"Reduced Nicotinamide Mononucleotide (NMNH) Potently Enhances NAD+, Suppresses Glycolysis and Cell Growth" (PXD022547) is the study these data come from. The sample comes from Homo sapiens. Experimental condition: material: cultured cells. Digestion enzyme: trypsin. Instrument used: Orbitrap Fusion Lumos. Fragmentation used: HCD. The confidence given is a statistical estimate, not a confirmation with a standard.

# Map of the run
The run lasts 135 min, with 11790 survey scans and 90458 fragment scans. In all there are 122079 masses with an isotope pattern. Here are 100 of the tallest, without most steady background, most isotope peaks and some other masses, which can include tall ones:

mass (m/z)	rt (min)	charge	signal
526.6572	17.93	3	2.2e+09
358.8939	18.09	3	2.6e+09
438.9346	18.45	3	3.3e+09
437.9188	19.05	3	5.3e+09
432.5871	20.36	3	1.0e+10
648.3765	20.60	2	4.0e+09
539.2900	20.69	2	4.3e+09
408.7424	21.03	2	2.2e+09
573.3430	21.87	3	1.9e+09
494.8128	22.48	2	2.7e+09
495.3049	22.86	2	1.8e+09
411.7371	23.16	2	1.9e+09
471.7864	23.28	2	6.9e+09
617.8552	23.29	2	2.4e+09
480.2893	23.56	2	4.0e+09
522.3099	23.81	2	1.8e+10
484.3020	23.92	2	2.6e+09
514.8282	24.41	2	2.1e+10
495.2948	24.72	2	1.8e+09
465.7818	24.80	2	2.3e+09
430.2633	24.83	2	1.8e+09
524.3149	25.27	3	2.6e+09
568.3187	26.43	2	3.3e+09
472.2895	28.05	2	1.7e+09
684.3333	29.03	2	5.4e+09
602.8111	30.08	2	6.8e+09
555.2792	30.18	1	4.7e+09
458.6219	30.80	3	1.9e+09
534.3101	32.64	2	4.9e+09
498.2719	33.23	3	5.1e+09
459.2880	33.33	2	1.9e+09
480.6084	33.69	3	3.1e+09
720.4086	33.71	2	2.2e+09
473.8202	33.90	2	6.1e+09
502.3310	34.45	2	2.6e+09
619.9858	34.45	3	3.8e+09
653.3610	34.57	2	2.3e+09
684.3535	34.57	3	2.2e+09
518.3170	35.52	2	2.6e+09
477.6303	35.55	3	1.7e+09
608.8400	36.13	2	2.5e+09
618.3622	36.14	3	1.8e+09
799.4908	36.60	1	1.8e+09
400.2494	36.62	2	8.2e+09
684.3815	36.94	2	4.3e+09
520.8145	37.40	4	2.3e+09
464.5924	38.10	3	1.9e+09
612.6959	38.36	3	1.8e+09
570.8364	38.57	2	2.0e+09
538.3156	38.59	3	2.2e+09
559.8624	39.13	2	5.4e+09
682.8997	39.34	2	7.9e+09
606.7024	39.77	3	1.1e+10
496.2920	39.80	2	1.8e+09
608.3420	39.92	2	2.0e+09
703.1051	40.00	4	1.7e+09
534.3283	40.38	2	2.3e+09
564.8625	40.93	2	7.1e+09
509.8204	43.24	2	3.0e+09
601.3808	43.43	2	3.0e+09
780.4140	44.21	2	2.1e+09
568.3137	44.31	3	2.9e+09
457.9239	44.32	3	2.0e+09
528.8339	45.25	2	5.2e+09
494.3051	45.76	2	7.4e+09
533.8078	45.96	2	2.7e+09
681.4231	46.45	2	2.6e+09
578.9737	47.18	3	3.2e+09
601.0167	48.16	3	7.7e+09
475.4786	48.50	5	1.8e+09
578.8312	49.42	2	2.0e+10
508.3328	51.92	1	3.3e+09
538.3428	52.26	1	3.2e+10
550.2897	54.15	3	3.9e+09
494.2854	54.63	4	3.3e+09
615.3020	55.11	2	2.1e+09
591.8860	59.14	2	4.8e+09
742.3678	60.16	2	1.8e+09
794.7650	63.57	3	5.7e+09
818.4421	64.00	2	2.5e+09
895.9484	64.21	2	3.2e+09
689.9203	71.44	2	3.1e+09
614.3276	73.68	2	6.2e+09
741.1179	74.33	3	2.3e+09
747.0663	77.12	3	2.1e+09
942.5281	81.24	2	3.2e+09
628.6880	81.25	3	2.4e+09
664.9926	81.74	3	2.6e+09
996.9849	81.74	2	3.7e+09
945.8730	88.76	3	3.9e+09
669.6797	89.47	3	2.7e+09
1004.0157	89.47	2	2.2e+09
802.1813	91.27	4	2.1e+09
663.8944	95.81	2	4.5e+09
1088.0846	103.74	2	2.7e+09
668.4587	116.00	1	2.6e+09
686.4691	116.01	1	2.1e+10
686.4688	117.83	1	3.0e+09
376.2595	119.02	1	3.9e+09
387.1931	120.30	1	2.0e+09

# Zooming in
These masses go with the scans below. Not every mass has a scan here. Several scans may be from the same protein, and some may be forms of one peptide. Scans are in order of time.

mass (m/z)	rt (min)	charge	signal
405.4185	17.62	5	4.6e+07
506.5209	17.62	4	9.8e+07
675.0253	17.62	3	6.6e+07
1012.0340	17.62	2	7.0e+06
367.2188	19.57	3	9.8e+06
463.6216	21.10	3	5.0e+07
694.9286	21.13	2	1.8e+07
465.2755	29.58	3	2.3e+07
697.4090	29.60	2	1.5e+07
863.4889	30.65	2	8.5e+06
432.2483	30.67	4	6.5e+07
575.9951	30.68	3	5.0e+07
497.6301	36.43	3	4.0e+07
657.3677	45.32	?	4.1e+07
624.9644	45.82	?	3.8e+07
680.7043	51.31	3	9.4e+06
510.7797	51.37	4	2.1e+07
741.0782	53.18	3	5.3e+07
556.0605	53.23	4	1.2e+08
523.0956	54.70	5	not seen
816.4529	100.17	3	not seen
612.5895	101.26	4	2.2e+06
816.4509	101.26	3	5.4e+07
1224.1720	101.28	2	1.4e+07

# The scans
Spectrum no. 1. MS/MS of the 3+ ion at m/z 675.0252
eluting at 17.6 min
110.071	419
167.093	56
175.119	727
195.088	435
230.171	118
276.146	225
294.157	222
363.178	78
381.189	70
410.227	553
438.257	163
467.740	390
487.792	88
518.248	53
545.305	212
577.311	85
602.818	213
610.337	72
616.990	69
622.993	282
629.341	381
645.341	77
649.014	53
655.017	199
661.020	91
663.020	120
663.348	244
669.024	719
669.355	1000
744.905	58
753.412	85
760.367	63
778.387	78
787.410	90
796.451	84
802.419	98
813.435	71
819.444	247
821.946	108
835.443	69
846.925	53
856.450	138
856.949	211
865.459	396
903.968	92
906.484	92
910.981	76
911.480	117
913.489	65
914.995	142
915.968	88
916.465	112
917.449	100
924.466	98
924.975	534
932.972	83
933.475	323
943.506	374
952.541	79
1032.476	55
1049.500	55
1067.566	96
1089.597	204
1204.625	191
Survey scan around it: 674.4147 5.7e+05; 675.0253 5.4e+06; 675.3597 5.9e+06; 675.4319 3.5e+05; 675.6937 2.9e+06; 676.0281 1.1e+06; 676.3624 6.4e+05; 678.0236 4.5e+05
Assignments:
175.119,y1
819.444,y8
410.227,y8(2+)
467.740,y9(2+)
1049.500,y10
753.412,y12(2+)
821.946,y13(2+)
865.459,y14(2+)
577.311,y14(3+)
914.995,y15(2+)
610.337,y15(3+)
943.506,y16(2+)
629.341,y16(3+)
195.088,b2
294.157,b3
381.189,b4
518.248,b5
438.257,b6(2+)
487.792,b7(2+)
1089.597,b8
545.305,b8(2+)
1204.625,b9
602.818,b9(2+)
846.925,b15(2+)
924.975,b16(2+)
802.419,y8-17
916.465,y9-18
917.449,y9-17
1032.476,y10-17
744.905,y12-17(2+)
813.435,y13-17(2+)
856.450,y14-18(2+)
856.949,y14-17(2+)
906.484,y15-17(2+)
276.146,b3-18
363.178,b4-18
915.968,b16-18(2+)
167.093,a2
669.024,p-18(3+)
669.355,p-17(3+)
110.071,Imm-H
230.171,whole tag
Best hit: HGVSHK(tmt)VDDSSGSIGRR, very strong, 99%

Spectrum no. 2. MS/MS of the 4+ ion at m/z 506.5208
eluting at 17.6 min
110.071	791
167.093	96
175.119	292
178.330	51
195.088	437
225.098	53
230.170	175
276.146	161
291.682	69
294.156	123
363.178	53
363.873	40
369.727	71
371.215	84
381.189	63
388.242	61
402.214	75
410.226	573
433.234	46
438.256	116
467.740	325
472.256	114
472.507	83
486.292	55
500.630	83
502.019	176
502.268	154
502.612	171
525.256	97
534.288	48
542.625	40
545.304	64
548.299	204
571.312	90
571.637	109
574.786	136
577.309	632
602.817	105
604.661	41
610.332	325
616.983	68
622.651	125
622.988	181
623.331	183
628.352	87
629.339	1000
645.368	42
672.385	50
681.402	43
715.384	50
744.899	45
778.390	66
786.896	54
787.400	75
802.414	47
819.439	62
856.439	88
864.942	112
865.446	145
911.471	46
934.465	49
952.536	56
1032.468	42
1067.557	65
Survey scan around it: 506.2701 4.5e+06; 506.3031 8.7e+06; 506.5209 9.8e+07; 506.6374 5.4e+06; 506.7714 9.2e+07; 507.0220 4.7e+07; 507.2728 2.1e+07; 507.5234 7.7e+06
The same neutral mass as scan 1, in a different charge state and at about the same time. The peaks in common include scan 1's b9(2+), y1, y8, y8(2+), y9(2+), y14(3+), y15(3+) and y16(3+).
Assignments:
175.119,y1
388.242,y3
819.439,y8
410.226,y8(2+)
934.465,y9
467.740,y9(2+)
525.256,y10(2+)
574.786,y11(2+)
502.612,y12(3+)
548.299,y13(3+)
577.309,y14(3+)
433.234,y14(4+)
610.332,y15(3+)
629.339,y16(3+)
472.256,y16(4+)
195.088,b2
294.156,b3
381.189,b4
438.256,b6(2+)
545.304,b8(2+)
363.873,b8(3+)
602.817,b9(2+)
402.214,b9(3+)
616.983,b16(3+)
371.215,y3-17
628.352,y6-17
715.384,y7-17
802.414,y8-17
1032.468,y10-17
744.899,y12-17(2+)
276.146,b3-18
363.178,b4-18
167.093,a2
502.019,p-18(4+)
502.268,p-17(4+)
225.098,internal SH
110.071,Imm-H
230.170,whole tag
472.507,y16(4+)+i
Best hit: HGVSHK(tmt)VDDSSGSIGRR, very strong, 99%

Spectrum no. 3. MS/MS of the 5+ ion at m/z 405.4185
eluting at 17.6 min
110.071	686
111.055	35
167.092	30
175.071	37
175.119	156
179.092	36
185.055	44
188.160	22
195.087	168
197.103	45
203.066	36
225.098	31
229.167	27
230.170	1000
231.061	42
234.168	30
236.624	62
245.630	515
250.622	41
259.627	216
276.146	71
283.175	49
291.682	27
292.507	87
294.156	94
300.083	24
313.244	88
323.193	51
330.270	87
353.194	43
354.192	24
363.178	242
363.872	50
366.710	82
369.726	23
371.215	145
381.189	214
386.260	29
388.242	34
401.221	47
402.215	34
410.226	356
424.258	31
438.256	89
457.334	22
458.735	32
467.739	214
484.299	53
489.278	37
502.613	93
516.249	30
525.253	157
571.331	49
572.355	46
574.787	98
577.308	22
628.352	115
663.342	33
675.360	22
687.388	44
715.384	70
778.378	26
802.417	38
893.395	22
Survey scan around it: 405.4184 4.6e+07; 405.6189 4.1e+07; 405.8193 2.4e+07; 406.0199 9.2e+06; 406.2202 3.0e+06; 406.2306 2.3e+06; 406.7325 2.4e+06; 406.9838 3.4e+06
Same neutral mass as scan 2, in a different charge state and at about the same time. The peaks in common include that scan's y1, y3, y8(2+), y9(2+), y10(2+), y11(2+), y12(3+) and y14(3+).
Assignments:
175.119,y1
388.242,y3
323.193,y6(2+)
366.710,y7(2+)
410.226,y8(2+)
467.739,y9(2+)
525.253,y10(2+)
574.787,y11(2+)
502.613,y12(3+)
577.308,y14(3+)
195.087,b2
294.156,b3
381.189,b4
259.627,b5(2+)
438.256,b6(2+)
292.507,b6(3+)
363.872,b8(3+)
402.215,b9(3+)
371.215,y3-17
484.299,y4-17
571.331,y5-17
628.352,y6-17
715.384,y7-17
802.417,y8-17
401.221,y8-18(2+)
458.735,y9-18(2+)
516.249,y10-18(2+)
276.146,b3-18
363.178,b4-18
250.622,b5-18(2+)
167.092,a2
353.194,a4
175.071,internal SS
185.055,internal DS-18
197.103,internal SH-28
203.066,internal DS
225.098,internal SH
231.061,internal DD
457.334,internal K(tmt)V
687.388,internal K(tmt)VDD
110.071,Imm-H
230.170,whole tag
Best hit: HGVSHK(tmt)VDDSSGSIGRR, very strong, 99%

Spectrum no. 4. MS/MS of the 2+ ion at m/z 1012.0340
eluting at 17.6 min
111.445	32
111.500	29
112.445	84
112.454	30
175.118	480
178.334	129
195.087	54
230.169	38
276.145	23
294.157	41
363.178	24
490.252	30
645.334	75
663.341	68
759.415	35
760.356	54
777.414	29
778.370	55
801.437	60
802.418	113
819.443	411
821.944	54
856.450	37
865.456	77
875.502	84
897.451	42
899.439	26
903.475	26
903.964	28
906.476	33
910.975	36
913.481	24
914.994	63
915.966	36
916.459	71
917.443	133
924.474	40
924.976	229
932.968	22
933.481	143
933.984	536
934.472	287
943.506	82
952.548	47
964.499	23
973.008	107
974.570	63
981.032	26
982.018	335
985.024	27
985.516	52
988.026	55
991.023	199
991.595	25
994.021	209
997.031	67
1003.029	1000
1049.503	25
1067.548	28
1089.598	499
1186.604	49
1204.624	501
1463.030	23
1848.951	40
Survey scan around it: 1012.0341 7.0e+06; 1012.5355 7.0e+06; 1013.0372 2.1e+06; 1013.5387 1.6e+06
The same neutral mass as scan 1, in a different charge state and at about the same time. Shared peaks include scan 1's b16(2+), y1, y8, y10, y13(2+), y14(2+), y15(2+) and y16(2+).
Assignments:
175.118,y1
819.443,y8
934.472,y9
1049.503,y10
821.944,y13(2+)
865.456,y14(2+)
914.994,y15(2+)
943.506,y16(2+)
195.087,b2
294.157,b3
875.502,b6
974.570,b7
1089.598,b8
1204.624,b9
1848.951,b16
924.976,b16(2+)
801.437,y8-18
802.418,y8-17
916.459,y9-18
917.443,y9-17
856.450,y14-18(2+)
906.476,y15-17(2+)
276.145,b3-18
363.178,b4-18
1186.604,b9-18
915.966,b16-18(2+)
1003.029,p-18(2+)
230.169,whole tag
Best hit: HGVSHK(tmt)VDDSSGSIGRR, very strong, 99%

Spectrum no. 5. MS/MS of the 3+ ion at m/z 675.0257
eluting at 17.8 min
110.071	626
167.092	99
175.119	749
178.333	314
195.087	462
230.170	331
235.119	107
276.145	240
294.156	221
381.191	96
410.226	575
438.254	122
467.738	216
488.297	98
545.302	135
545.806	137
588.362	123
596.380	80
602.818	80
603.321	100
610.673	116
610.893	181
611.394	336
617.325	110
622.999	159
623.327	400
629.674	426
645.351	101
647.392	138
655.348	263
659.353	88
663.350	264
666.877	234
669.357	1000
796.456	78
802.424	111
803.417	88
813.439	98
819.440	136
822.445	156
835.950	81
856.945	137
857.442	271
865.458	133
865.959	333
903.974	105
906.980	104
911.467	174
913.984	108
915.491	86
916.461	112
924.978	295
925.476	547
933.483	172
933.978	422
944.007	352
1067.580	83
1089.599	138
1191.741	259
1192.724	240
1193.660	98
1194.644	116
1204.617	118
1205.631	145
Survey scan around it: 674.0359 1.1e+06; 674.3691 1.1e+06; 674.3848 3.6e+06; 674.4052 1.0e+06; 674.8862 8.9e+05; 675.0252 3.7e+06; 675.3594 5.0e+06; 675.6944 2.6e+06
The same neutral mass as scan 3, in a different charge state and at about the same time. Shared peaks include scan 3's b2, b3, b4, b6(2+), y1, y8(2+) and y9(2+).
Assignments:
175.119,y1
588.362,y5
819.440,y8
410.226,y8(2+)
467.738,y9(2+)
865.458,y14(2+)
195.087,b2
294.156,b3
381.191,b4
438.254,b6(2+)
1089.599,b8
545.302,b8(2+)
1204.617,b9
602.818,b9(2+)
924.978,b16(2+)
802.424,y8-17
916.461,y9-18
813.439,y13-17(2+)
856.945,y14-17(2+)
276.145,b3-18
167.092,a2
669.357,p-17(3+)
110.071,Imm-H
230.170,whole tag
545.806,b8(2+)+i
603.321,b9(2+)+i
857.442,y14-17(2+)+i
925.476,b16(2+)+i
1205.631,b9+i
Best hit: HGVSHK(tmt)VDDSSGSIGRR, very strong, 99%

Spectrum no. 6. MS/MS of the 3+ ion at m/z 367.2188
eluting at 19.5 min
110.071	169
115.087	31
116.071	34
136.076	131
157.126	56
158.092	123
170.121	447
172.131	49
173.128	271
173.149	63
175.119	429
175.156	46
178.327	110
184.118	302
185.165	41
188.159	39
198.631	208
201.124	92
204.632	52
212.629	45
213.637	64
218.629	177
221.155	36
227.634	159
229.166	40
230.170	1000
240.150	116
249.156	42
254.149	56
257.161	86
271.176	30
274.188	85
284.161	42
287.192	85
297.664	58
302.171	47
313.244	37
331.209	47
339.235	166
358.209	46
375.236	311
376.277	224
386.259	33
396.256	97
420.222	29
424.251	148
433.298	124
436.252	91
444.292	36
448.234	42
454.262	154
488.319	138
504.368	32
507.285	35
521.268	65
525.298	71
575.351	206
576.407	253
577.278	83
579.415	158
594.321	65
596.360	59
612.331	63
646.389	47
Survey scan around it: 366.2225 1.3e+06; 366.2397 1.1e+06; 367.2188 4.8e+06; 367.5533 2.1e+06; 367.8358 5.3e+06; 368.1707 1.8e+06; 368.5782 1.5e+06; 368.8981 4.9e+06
Assignments:
175.119,y1
375.236,y3
488.319,y4
287.192,b1
612.331,b4
158.092,y1-17
271.176,y2-17
358.209,y3-17
594.321,b4-18
230.170,whole tag
Best hit: (tmt)-GNPNLSLR, strong, 95%

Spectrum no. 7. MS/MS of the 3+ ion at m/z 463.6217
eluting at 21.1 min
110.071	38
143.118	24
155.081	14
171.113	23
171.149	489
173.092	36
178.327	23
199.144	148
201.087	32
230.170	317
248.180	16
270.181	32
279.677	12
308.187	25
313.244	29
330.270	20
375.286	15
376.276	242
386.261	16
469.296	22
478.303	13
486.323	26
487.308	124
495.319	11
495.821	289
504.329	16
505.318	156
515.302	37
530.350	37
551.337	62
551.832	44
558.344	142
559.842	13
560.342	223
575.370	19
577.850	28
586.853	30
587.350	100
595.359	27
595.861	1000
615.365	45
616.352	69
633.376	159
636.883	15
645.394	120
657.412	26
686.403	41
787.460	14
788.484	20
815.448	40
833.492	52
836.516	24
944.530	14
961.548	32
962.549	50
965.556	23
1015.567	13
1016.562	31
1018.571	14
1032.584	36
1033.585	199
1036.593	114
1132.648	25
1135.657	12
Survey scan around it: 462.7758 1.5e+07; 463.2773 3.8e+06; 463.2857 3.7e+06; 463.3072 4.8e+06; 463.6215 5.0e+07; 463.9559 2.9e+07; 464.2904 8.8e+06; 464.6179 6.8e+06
Assignments:
376.276,y1
505.318,y2
633.376,y3
495.821,y4(2+)
560.342,y5(2+)
595.861,y6(2+)
645.394,y7(2+)
199.144,b2
270.181,b3
487.308,y2-18
615.365,y3-18
616.352,y3-17
308.187,y3-18(2+)
551.337,y5-18(2+)
551.832,y5-17(2+)
586.853,y6-18(2+)
587.350,y6-17(2+)
636.883,y7-17(2+)
171.149,a2
143.118,internal VA-28
171.113,internal VA
173.092,internal AE-28
201.087,internal AE
486.323,internal K(tmt)Q
558.344,internal AEK(tmt)
657.412,internal VAEK(tmt)
686.403,internal AEK(tmt)Q
230.170,whole tag
Best hit: VVAEK(tmt)QEK(tmt), very strong, 99%

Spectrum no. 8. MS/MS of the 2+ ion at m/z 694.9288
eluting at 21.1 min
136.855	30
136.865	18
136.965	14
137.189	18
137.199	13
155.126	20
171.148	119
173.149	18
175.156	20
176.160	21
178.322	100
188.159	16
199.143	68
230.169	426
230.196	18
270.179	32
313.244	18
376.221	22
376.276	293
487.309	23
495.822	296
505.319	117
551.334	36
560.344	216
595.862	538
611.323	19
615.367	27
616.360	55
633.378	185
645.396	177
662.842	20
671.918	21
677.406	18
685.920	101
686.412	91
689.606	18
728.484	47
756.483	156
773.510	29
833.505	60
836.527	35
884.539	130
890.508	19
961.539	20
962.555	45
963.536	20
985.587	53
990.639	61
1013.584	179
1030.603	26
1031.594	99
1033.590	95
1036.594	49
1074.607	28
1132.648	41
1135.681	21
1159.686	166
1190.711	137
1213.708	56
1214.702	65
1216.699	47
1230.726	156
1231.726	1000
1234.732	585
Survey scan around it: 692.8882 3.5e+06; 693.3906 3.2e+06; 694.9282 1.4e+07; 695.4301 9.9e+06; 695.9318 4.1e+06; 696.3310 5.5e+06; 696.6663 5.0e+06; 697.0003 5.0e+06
The same neutral mass as scan 7, in a different charge state and at about the same time. Shared peaks include scan 7's b3, y1, y2, y3, y4(2+), y5(2+), y6(2+) and y7(2+).
Assignments:
376.276,y1
505.319,y2
633.378,y3
990.639,y4
495.822,y4(2+)
560.344,y5(2+)
1190.711,y6
595.862,y6(2+)
645.396,y7(2+)
199.143,b2
270.179,b3
756.483,b5
884.539,b6
1013.584,b7
487.309,y2-18
615.367,y3-18
551.334,y5-18(2+)
171.148,a2
728.484,a5
985.587,a7
685.920,p-18(2+)
686.412,p-17(2+)
230.169,whole tag
Best hit: VVAEK(tmt)QEK(tmt), very strong, 99%

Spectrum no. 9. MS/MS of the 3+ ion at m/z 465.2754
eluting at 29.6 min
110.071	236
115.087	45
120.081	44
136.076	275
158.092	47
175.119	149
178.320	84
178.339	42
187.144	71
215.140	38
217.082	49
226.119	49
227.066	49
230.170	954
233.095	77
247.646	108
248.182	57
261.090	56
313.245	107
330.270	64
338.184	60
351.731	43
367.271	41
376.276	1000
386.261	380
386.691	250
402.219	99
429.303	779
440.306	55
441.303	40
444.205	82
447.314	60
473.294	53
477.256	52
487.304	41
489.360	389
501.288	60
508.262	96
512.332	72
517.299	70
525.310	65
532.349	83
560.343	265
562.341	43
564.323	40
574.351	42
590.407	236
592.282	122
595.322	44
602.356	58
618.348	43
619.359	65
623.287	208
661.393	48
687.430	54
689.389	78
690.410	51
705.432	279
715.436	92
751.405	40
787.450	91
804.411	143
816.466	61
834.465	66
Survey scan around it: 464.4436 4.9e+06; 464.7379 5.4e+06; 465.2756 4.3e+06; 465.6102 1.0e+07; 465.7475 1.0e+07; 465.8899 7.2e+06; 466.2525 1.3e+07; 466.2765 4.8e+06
Assignments:
376.276,y1
489.360,y2
590.407,y3
705.432,y4
429.303,b2
560.343,b3
689.389,b4
804.411,b5
687.430,y4-18
816.466,y5-18
532.349,a3
661.393,a4
618.348,internal K(tmt)ME
230.170,whole tag
Best hit: AK(tmt)MEDTLK(tmt), very strong, 99%

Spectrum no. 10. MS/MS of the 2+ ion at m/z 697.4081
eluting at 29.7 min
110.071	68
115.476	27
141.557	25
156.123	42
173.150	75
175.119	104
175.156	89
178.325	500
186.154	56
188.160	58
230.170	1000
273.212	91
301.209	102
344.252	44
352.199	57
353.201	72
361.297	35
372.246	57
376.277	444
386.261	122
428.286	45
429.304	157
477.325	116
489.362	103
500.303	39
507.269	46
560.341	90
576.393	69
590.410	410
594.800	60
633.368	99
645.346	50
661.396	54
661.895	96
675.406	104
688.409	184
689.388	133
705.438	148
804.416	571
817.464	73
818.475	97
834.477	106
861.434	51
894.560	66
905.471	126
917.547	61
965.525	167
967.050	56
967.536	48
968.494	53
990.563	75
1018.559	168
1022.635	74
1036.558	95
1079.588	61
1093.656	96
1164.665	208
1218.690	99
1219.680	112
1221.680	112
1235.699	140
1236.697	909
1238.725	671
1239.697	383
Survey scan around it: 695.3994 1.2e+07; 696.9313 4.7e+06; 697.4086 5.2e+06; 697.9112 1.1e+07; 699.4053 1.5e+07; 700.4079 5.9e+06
Same neutral mass as scan 9, in a different charge state and at about the same time. The peaks in common include that scan's b2, b3, b4, b5, y1, y2, y3 and y4.
Assignments:
376.277,y1
489.362,y2
590.410,y3
705.438,y4
834.477,y5
965.525,y6
661.895,y7(2+)
429.304,b2
560.341,b3
689.388,b4
804.416,b5
905.471,b6
661.396,a4
688.409,p-18(2+)
230.170,whole tag
Best hit: AK(tmt)MEDTLK(tmt), very strong, 99%

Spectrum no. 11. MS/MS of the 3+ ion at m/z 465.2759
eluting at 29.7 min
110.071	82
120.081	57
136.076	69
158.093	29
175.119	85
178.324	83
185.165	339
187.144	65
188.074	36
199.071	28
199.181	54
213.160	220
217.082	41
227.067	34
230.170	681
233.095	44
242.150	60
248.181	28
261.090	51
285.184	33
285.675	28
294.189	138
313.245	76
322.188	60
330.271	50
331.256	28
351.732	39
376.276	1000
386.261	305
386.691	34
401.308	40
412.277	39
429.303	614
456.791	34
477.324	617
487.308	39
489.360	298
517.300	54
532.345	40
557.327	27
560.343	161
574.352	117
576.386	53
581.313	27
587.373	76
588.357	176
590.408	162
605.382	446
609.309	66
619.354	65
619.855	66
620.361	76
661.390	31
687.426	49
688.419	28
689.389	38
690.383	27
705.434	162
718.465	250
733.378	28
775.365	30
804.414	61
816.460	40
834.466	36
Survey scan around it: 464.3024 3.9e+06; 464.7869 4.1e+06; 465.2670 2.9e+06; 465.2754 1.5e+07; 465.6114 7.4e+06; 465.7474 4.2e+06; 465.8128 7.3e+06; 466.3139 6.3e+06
The same precursor as scan 9 and at about the same time. The peaks in common include scan 9's b2, b3, b4, b5, y1, y2, y3 and y4.
Assignments:
376.276,y1
489.360,y2
590.408,y3
705.434,y4
429.303,b2
560.343,b3
689.389,b4
804.414,b5
687.426,y4-18
816.460,y5-18
412.277,b2-17
401.308,a2
532.345,a3
661.390,a4
733.378,internal K(tmt)MED
230.170,whole tag
Best hit: AK(tmt)MEDTLK(tmt), very strong, 99%

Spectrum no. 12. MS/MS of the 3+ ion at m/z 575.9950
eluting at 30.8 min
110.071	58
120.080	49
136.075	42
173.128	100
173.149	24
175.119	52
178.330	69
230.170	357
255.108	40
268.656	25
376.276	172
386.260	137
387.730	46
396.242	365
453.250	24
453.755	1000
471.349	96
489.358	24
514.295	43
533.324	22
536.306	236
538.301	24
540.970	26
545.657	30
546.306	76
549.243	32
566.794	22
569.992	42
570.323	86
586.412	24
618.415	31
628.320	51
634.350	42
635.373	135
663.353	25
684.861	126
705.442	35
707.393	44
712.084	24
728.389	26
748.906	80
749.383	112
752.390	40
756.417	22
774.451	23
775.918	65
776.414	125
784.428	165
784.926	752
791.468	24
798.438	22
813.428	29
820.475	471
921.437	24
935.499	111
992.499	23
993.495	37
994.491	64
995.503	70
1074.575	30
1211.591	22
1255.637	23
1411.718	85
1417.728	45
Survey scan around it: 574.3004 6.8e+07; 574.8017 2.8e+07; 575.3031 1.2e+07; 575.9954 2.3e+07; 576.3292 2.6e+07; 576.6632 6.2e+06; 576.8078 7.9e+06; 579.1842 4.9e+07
Assignments:
376.276,y1
536.306,y2
268.656,y2(2+)
635.373,y3
791.468,y4
396.242,y4(2+)
453.755,y5(2+)
1255.637,y8
628.320,y8(2+)
538.301,y9(3+)
471.349,b2
618.415,b3
705.442,b4
820.475,b5
935.499,b6
546.306,b7(2+)
774.451,y4-17
387.730,y4-17(2+)
798.438,y9-17(2+)
1074.575,b7-17
569.992,p-18(3+)
570.323,p-17(3+)
707.393,internal K(tmt)FSD
120.080,Imm-F
230.170,whole tag
Best hit: IK(tmt)FSDDRVC(cam)K(tmt), very strong, 99%

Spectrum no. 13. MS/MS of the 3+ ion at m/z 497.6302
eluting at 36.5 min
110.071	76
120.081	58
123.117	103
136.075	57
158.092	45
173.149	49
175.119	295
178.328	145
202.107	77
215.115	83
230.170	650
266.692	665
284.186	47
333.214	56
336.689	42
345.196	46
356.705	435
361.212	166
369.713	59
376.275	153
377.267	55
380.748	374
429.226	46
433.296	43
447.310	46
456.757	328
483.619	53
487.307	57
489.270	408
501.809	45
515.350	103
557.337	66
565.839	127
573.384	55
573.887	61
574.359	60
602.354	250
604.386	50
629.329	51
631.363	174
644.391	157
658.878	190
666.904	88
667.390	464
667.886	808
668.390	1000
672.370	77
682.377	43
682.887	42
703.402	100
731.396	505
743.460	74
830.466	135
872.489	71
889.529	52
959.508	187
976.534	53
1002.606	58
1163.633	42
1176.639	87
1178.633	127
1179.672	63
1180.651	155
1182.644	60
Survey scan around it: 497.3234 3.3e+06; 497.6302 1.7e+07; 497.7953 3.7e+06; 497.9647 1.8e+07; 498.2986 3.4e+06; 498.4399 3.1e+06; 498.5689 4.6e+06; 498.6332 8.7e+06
Assignments:
175.119,y1
266.692,y2(2+)
380.748,y4(2+)
889.529,y5
1002.606,y6
501.809,y6(2+)
565.839,y7(2+)
361.212,b1
489.270,b2
602.354,b3
731.396,b4
830.466,b5
959.508,b6
658.878,b7(2+)
158.092,y1-17
515.350,y2-17
644.391,y3-17
743.460,y4-17
333.214,a1
574.359,a3
703.402,a4
230.170,whole tag
Best hit: (tmt)-MQLEVEK(tmt)R, very strong, 99%

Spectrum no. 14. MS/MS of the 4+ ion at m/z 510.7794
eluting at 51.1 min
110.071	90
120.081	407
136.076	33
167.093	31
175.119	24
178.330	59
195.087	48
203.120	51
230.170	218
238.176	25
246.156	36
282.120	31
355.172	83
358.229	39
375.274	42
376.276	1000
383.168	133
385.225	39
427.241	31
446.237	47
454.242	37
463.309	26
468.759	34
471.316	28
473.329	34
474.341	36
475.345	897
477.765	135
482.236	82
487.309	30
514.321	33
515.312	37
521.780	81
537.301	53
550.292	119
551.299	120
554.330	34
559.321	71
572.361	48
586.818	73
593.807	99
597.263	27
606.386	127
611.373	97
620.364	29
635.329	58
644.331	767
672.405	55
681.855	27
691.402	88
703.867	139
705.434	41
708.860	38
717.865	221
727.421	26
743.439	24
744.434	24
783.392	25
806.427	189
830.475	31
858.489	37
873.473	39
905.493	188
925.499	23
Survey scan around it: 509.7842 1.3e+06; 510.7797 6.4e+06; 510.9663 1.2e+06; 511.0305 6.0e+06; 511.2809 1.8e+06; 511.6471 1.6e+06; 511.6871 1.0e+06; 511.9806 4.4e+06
Assignments:
376.276,y1
475.345,y2
238.176,y2(2+)
606.386,y3
383.168,b4
482.236,b5
597.263,b6
477.765,b7(2+)
551.299,b8(2+)
586.818,b9(2+)
644.331,b10(2+)
717.865,b11(2+)
783.392,b12(2+)
468.759,b7-18(2+)
635.329,b10-18(2+)
708.860,b11-18(2+)
355.172,a4
454.242,a5
167.093,internal GH-28
195.087,internal GH
282.120,internal SGH
572.361,internal VDK(tmt)
620.364,internal DK(tmt)F
691.402,internal DK(tmt)FA
110.071,Imm-H
120.081,Imm-F
230.170,whole tag
Best hit: TSGHVDK(tmt)FADFMVK(tmt), very strong, 99%

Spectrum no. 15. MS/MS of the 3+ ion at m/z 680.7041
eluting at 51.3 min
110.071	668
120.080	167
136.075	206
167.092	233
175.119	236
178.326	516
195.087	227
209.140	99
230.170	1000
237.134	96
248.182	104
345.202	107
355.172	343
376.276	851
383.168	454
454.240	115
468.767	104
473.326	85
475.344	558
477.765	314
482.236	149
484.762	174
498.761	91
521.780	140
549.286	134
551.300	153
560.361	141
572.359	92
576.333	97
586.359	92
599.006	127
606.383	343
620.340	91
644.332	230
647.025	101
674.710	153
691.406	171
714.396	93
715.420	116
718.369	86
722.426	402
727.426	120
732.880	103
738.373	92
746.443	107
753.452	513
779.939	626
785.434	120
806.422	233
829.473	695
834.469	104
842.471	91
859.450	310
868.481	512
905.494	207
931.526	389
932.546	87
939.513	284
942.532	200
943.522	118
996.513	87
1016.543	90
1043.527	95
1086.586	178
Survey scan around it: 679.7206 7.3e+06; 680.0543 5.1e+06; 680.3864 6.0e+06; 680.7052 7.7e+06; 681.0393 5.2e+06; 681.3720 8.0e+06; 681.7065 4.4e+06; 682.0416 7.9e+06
The same neutral mass as scan 14, at another charge and at about the same time. Shared peaks include that scan's b4, b5, b7(2+), b8(2+), b10(2+), y1, y2 and y3.
Assignments:
376.276,y1
475.344,y2
606.383,y3
753.452,y4
868.481,y5
939.513,y6
1086.586,y7
722.426,y8(2+)
779.939,y9(2+)
829.473,y10(2+)
599.006,y11(3+)
647.025,y13(3+)
383.168,b4
482.236,b5
477.765,b7(2+)
551.300,b8(2+)
644.332,b10(2+)
355.172,a4
454.240,a5
167.092,internal GH-28
195.087,internal GH
209.140,internal HV-28
237.134,internal HV
572.359,internal VDK(tmt)
110.071,Imm-H
120.080,Imm-F
230.170,whole tag
Best hit: TSGHVDK(tmt)FADFMVK(tmt), very strong, 99%

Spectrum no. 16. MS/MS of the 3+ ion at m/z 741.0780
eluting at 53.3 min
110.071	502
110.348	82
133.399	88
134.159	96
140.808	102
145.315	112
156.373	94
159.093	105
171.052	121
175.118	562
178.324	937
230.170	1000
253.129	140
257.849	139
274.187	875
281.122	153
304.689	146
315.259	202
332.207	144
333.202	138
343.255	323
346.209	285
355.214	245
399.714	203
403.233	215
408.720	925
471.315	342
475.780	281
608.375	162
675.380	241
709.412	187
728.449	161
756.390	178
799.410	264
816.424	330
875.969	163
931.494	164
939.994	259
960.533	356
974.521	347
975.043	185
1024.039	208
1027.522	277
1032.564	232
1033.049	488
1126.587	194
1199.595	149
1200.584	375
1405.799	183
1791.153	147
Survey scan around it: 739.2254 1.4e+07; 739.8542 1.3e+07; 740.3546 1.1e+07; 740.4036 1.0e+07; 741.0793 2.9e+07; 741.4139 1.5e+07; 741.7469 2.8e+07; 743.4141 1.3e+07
Assignments:
175.118,y1
274.187,y2
403.233,y3
816.424,y6
408.720,y6(2+)
875.969,y14(2+)
939.994,y15(2+)
343.255,b1
471.315,b2
608.375,b3
304.689,b3(2+)
709.412,b4
355.214,b4(2+)
475.780,b6(2+)
1405.799,b10
974.521,b14(2+)
799.410,y6-17
399.714,y6-18(2+)
1027.522,y8-17
1126.587,y9-17
931.494,y15-17(2+)
346.209,b4-18(2+)
315.259,a1
110.071,Imm-H
230.170,whole tag
Best hit: (tmt)-LQHTLQQVLDQREEVR, very strong, 99%

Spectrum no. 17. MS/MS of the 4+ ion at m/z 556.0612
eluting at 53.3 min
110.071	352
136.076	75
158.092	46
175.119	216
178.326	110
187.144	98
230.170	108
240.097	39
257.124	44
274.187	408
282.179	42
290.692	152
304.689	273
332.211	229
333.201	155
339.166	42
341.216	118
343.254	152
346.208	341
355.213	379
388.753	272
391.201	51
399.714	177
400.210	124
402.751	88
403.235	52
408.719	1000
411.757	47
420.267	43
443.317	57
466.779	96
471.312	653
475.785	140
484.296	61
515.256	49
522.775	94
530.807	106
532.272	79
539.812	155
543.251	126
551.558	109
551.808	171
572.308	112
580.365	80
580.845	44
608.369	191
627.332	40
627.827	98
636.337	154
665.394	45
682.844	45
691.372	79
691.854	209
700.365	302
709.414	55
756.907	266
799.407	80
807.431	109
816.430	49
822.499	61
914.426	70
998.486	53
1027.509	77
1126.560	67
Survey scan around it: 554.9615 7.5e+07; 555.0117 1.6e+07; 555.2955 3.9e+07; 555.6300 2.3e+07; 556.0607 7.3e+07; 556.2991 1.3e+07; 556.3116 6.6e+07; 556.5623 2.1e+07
Same neutral mass as scan 16, in a different charge state and at about the same time. The peaks in common include that scan's b3(2+), b4, b4(2+), b6(2+), y1, y2, y6 and y6(2+).
Assignments:
175.119,y1
274.187,y2
532.272,y4
816.430,y6
408.719,y6(2+)
522.775,y8(2+)
572.308,y9(2+)
636.337,y10(2+)
700.365,y11(2+)
756.907,y12(2+)
807.431,y13(2+)
343.254,b1
471.312,b2
608.369,b3
304.689,b3(2+)
709.414,b4
355.213,b4(2+)
822.499,b5
411.757,b5(2+)
475.785,b6(2+)
539.812,b7(2+)
158.092,y1-17
799.407,y6-17
399.714,y6-18(2+)
400.210,y6-17(2+)
914.426,y7-17
1027.509,y8-17
627.332,y10-18(2+)
627.827,y10-17(2+)
691.854,y11-17(2+)
346.208,b4-18(2+)
402.751,b5-18(2+)
466.779,b6-18(2+)
530.807,b7-18(2+)
443.317,a2
551.558,p-18(4+)
551.808,p-17(4+)
257.124,internal QQ
341.216,internal QVL
543.251,internal QREE
110.071,Imm-H
230.170,whole tag
Best hit: (tmt)-LQHTLQQVLDQREEVR, very strong, 99%

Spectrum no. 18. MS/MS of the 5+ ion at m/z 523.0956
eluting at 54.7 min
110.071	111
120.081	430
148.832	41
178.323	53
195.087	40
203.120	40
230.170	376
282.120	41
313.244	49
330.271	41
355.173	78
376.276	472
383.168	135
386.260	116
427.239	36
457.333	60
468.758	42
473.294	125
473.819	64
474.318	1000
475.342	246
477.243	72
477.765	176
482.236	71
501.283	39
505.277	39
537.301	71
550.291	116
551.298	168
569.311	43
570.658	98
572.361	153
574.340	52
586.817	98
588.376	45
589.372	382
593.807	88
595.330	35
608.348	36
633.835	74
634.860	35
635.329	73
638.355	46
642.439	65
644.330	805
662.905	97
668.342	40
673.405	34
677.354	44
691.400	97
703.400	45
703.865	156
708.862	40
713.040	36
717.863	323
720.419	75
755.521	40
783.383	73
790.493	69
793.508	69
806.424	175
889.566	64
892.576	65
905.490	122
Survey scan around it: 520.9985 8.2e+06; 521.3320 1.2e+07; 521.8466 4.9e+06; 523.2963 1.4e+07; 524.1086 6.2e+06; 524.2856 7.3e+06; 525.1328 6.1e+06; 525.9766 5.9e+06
Compared with scan 15, this peptide measures about 571.35 Da heavier. Recurring here: scan 15's b4, b5, b7(2+), b8(2+), b10(2+), y1 and y2.
Assignments:
376.276,y1
475.342,y2
474.318,y4(2+)
589.372,y6(2+)
662.905,y7(2+)
720.419,y8(2+)
383.168,b4
482.236,b5
477.765,b7(2+)
551.298,b8(2+)
586.817,b9(2+)
644.330,b10(2+)
717.863,b11(2+)
783.383,b12(2+)
713.040,b15(3+)
457.333,y2-18
572.361,y3-18
468.758,b7-18(2+)
635.329,b10-18(2+)
708.862,b11-18(2+)
355.173,a4
195.087,internal GH
282.120,internal SGH
473.294,internal DK(tmt)
588.376,internal MVK(tmt)
691.400,internal DK(tmt)FA
703.400,internal MVK(tmt)D
110.071,Imm-H
120.081,Imm-F
230.170,whole tag
Best hit: TSGHVDK(tmt)FADFMVK(tmt)DVK(tmt), very strong, 99%

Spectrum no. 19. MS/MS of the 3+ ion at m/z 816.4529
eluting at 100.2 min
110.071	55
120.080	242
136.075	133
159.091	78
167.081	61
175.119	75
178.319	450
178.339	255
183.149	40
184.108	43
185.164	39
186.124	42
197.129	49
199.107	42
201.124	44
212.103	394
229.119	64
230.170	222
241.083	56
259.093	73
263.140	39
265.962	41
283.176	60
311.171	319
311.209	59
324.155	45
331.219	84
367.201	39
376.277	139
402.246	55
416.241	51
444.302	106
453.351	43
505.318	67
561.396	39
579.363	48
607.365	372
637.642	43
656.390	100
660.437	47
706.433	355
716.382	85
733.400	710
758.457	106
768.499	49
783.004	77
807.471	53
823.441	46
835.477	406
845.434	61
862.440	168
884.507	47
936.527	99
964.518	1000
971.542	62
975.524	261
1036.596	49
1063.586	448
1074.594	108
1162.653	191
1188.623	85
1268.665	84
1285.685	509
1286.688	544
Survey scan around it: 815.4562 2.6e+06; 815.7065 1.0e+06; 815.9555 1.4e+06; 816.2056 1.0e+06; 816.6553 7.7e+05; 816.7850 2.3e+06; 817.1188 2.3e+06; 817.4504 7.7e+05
Assignments:
175.119,y1
402.246,y4
733.400,y7
367.201,y7(2+)
862.440,y8
975.524,y9
1074.594,y10
1285.685,y12
331.219,b1
444.302,b2
607.365,b3
706.433,b4
835.477,b5
964.518,b6
1063.586,b7
1162.653,b8
1268.665,y12-17
936.527,a6
184.108,internal PN-28
197.129,internal VP
201.124,internal VE-28
212.103,internal PN
229.119,internal VE
241.083,internal EE-18
259.093,internal EE
263.140,internal YV
311.171,internal VPN
120.080,Imm-F
136.075,Imm-Y
230.170,whole tag
1286.688,y12+i
Best hit: (tmt)-TLYVEEVVPNVIEPSFGLGR, very strong, 99%

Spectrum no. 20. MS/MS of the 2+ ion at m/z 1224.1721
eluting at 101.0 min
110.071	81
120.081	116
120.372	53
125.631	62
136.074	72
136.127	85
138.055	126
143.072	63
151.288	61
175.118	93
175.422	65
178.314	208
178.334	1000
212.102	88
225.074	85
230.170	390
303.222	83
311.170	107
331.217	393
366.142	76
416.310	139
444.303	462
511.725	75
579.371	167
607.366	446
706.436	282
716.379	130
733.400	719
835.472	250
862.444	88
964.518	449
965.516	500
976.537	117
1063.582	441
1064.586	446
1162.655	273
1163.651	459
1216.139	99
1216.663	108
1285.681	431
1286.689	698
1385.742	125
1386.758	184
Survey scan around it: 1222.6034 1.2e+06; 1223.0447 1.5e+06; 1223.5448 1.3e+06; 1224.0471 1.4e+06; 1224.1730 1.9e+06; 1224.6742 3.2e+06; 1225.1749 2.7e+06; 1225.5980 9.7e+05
The same neutral mass as scan 19, at another charge. The peaks in common include scan 19's b5, b6, b7, b8, y1, y7, y8 and y12.
Assignments:
175.118,y1
733.400,y7
862.444,y8
1285.681,y12
331.217,b1
444.303,b2
607.366,b3
706.436,b4
835.472,b5
964.518,b6
1063.582,b7
1162.655,b8
716.379,y7-17
303.222,a1
416.310,a2
579.371,a3
212.102,internal PN
311.170,internal VPN
120.081,Imm-F
136.074,Imm-Y
230.170,whole tag
965.516,b6+i
1064.586,b7+i
Best hit: (tmt)-TLYVEEVVPNVIEPSFGLGR, very strong, 99%

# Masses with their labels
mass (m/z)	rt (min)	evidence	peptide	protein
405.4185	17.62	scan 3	HGVSHK(tmt)VDDSSGSIGRR	GARS1
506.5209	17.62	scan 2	HGVSHK(tmt)VDDSSGSIGRR	GARS1
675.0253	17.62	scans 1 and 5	HGVSHK(tmt)VDDSSGSIGRR	GARS1
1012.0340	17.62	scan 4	HGVSHK(tmt)VDDSSGSIGRR	GARS1
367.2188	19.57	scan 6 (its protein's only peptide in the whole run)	(tmt)-GNPNLSLR	AICDA (rests on one peptide)
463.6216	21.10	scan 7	VVAEK(tmt)QEK(tmt)	LUC7L2
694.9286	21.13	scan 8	VVAEK(tmt)QEK(tmt)	LUC7L2
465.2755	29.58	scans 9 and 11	AK(tmt)MEDTLK(tmt)	GARS1
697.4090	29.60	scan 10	AK(tmt)MEDTLK(tmt)	GARS1
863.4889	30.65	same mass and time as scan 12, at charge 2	IK(tmt)FSDDRVC(cam)K(tmt)	LUC7L2
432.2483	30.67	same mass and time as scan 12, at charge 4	IK(tmt)FSDDRVC(cam)K(tmt)	LUC7L2
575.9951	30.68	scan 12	IK(tmt)FSDDRVC(cam)K(tmt)	LUC7L2
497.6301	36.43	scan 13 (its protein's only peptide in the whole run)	(tmt)-MQLEVEK(tmt)R	MRTFB (rests on one peptide)
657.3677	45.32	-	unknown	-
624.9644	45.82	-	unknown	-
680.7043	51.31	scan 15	TSGHVDK(tmt)FADFMVK(tmt)	GARS1
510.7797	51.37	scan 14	TSGHVDK(tmt)FADFMVK(tmt)	GARS1
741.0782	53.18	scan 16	(tmt)-LQHTLQQVLDQREEVR	DFFA
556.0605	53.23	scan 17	(tmt)-LQHTLQQVLDQREEVR	DFFA
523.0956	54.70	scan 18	TSGHVDK(tmt)FADFMVK(tmt)DVK(tmt)	GARS1
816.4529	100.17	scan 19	(tmt)-TLYVEEVVPNVIEPSFGLGR	GARS1
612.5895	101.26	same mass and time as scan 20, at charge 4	(tmt)-TLYVEEVVPNVIEPSFGLGR	GARS1
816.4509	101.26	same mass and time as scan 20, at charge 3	(tmt)-TLYVEEVVPNVIEPSFGLGR	GARS1
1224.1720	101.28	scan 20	(tmt)-TLYVEEVVPNVIEPSFGLGR	GARS1

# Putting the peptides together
- Scans 1, 2, 3, 4, 5, 9, 10, 11, 14, 15, 18, 19 and 20: 5 peptides of Glycine--tRNA ligase (GARS1, P41250). These scans cover residues 122-129, 191-207, 564-583 and 641-657 of its 739 residues.
- Scans 7, 8 and 12: 2 peptides of Putative RNA-binding protein Luc7-like 2 (LUC7L2, Q9Y383). These scans cover residues 28-37 and 231-238 of its 392 residues.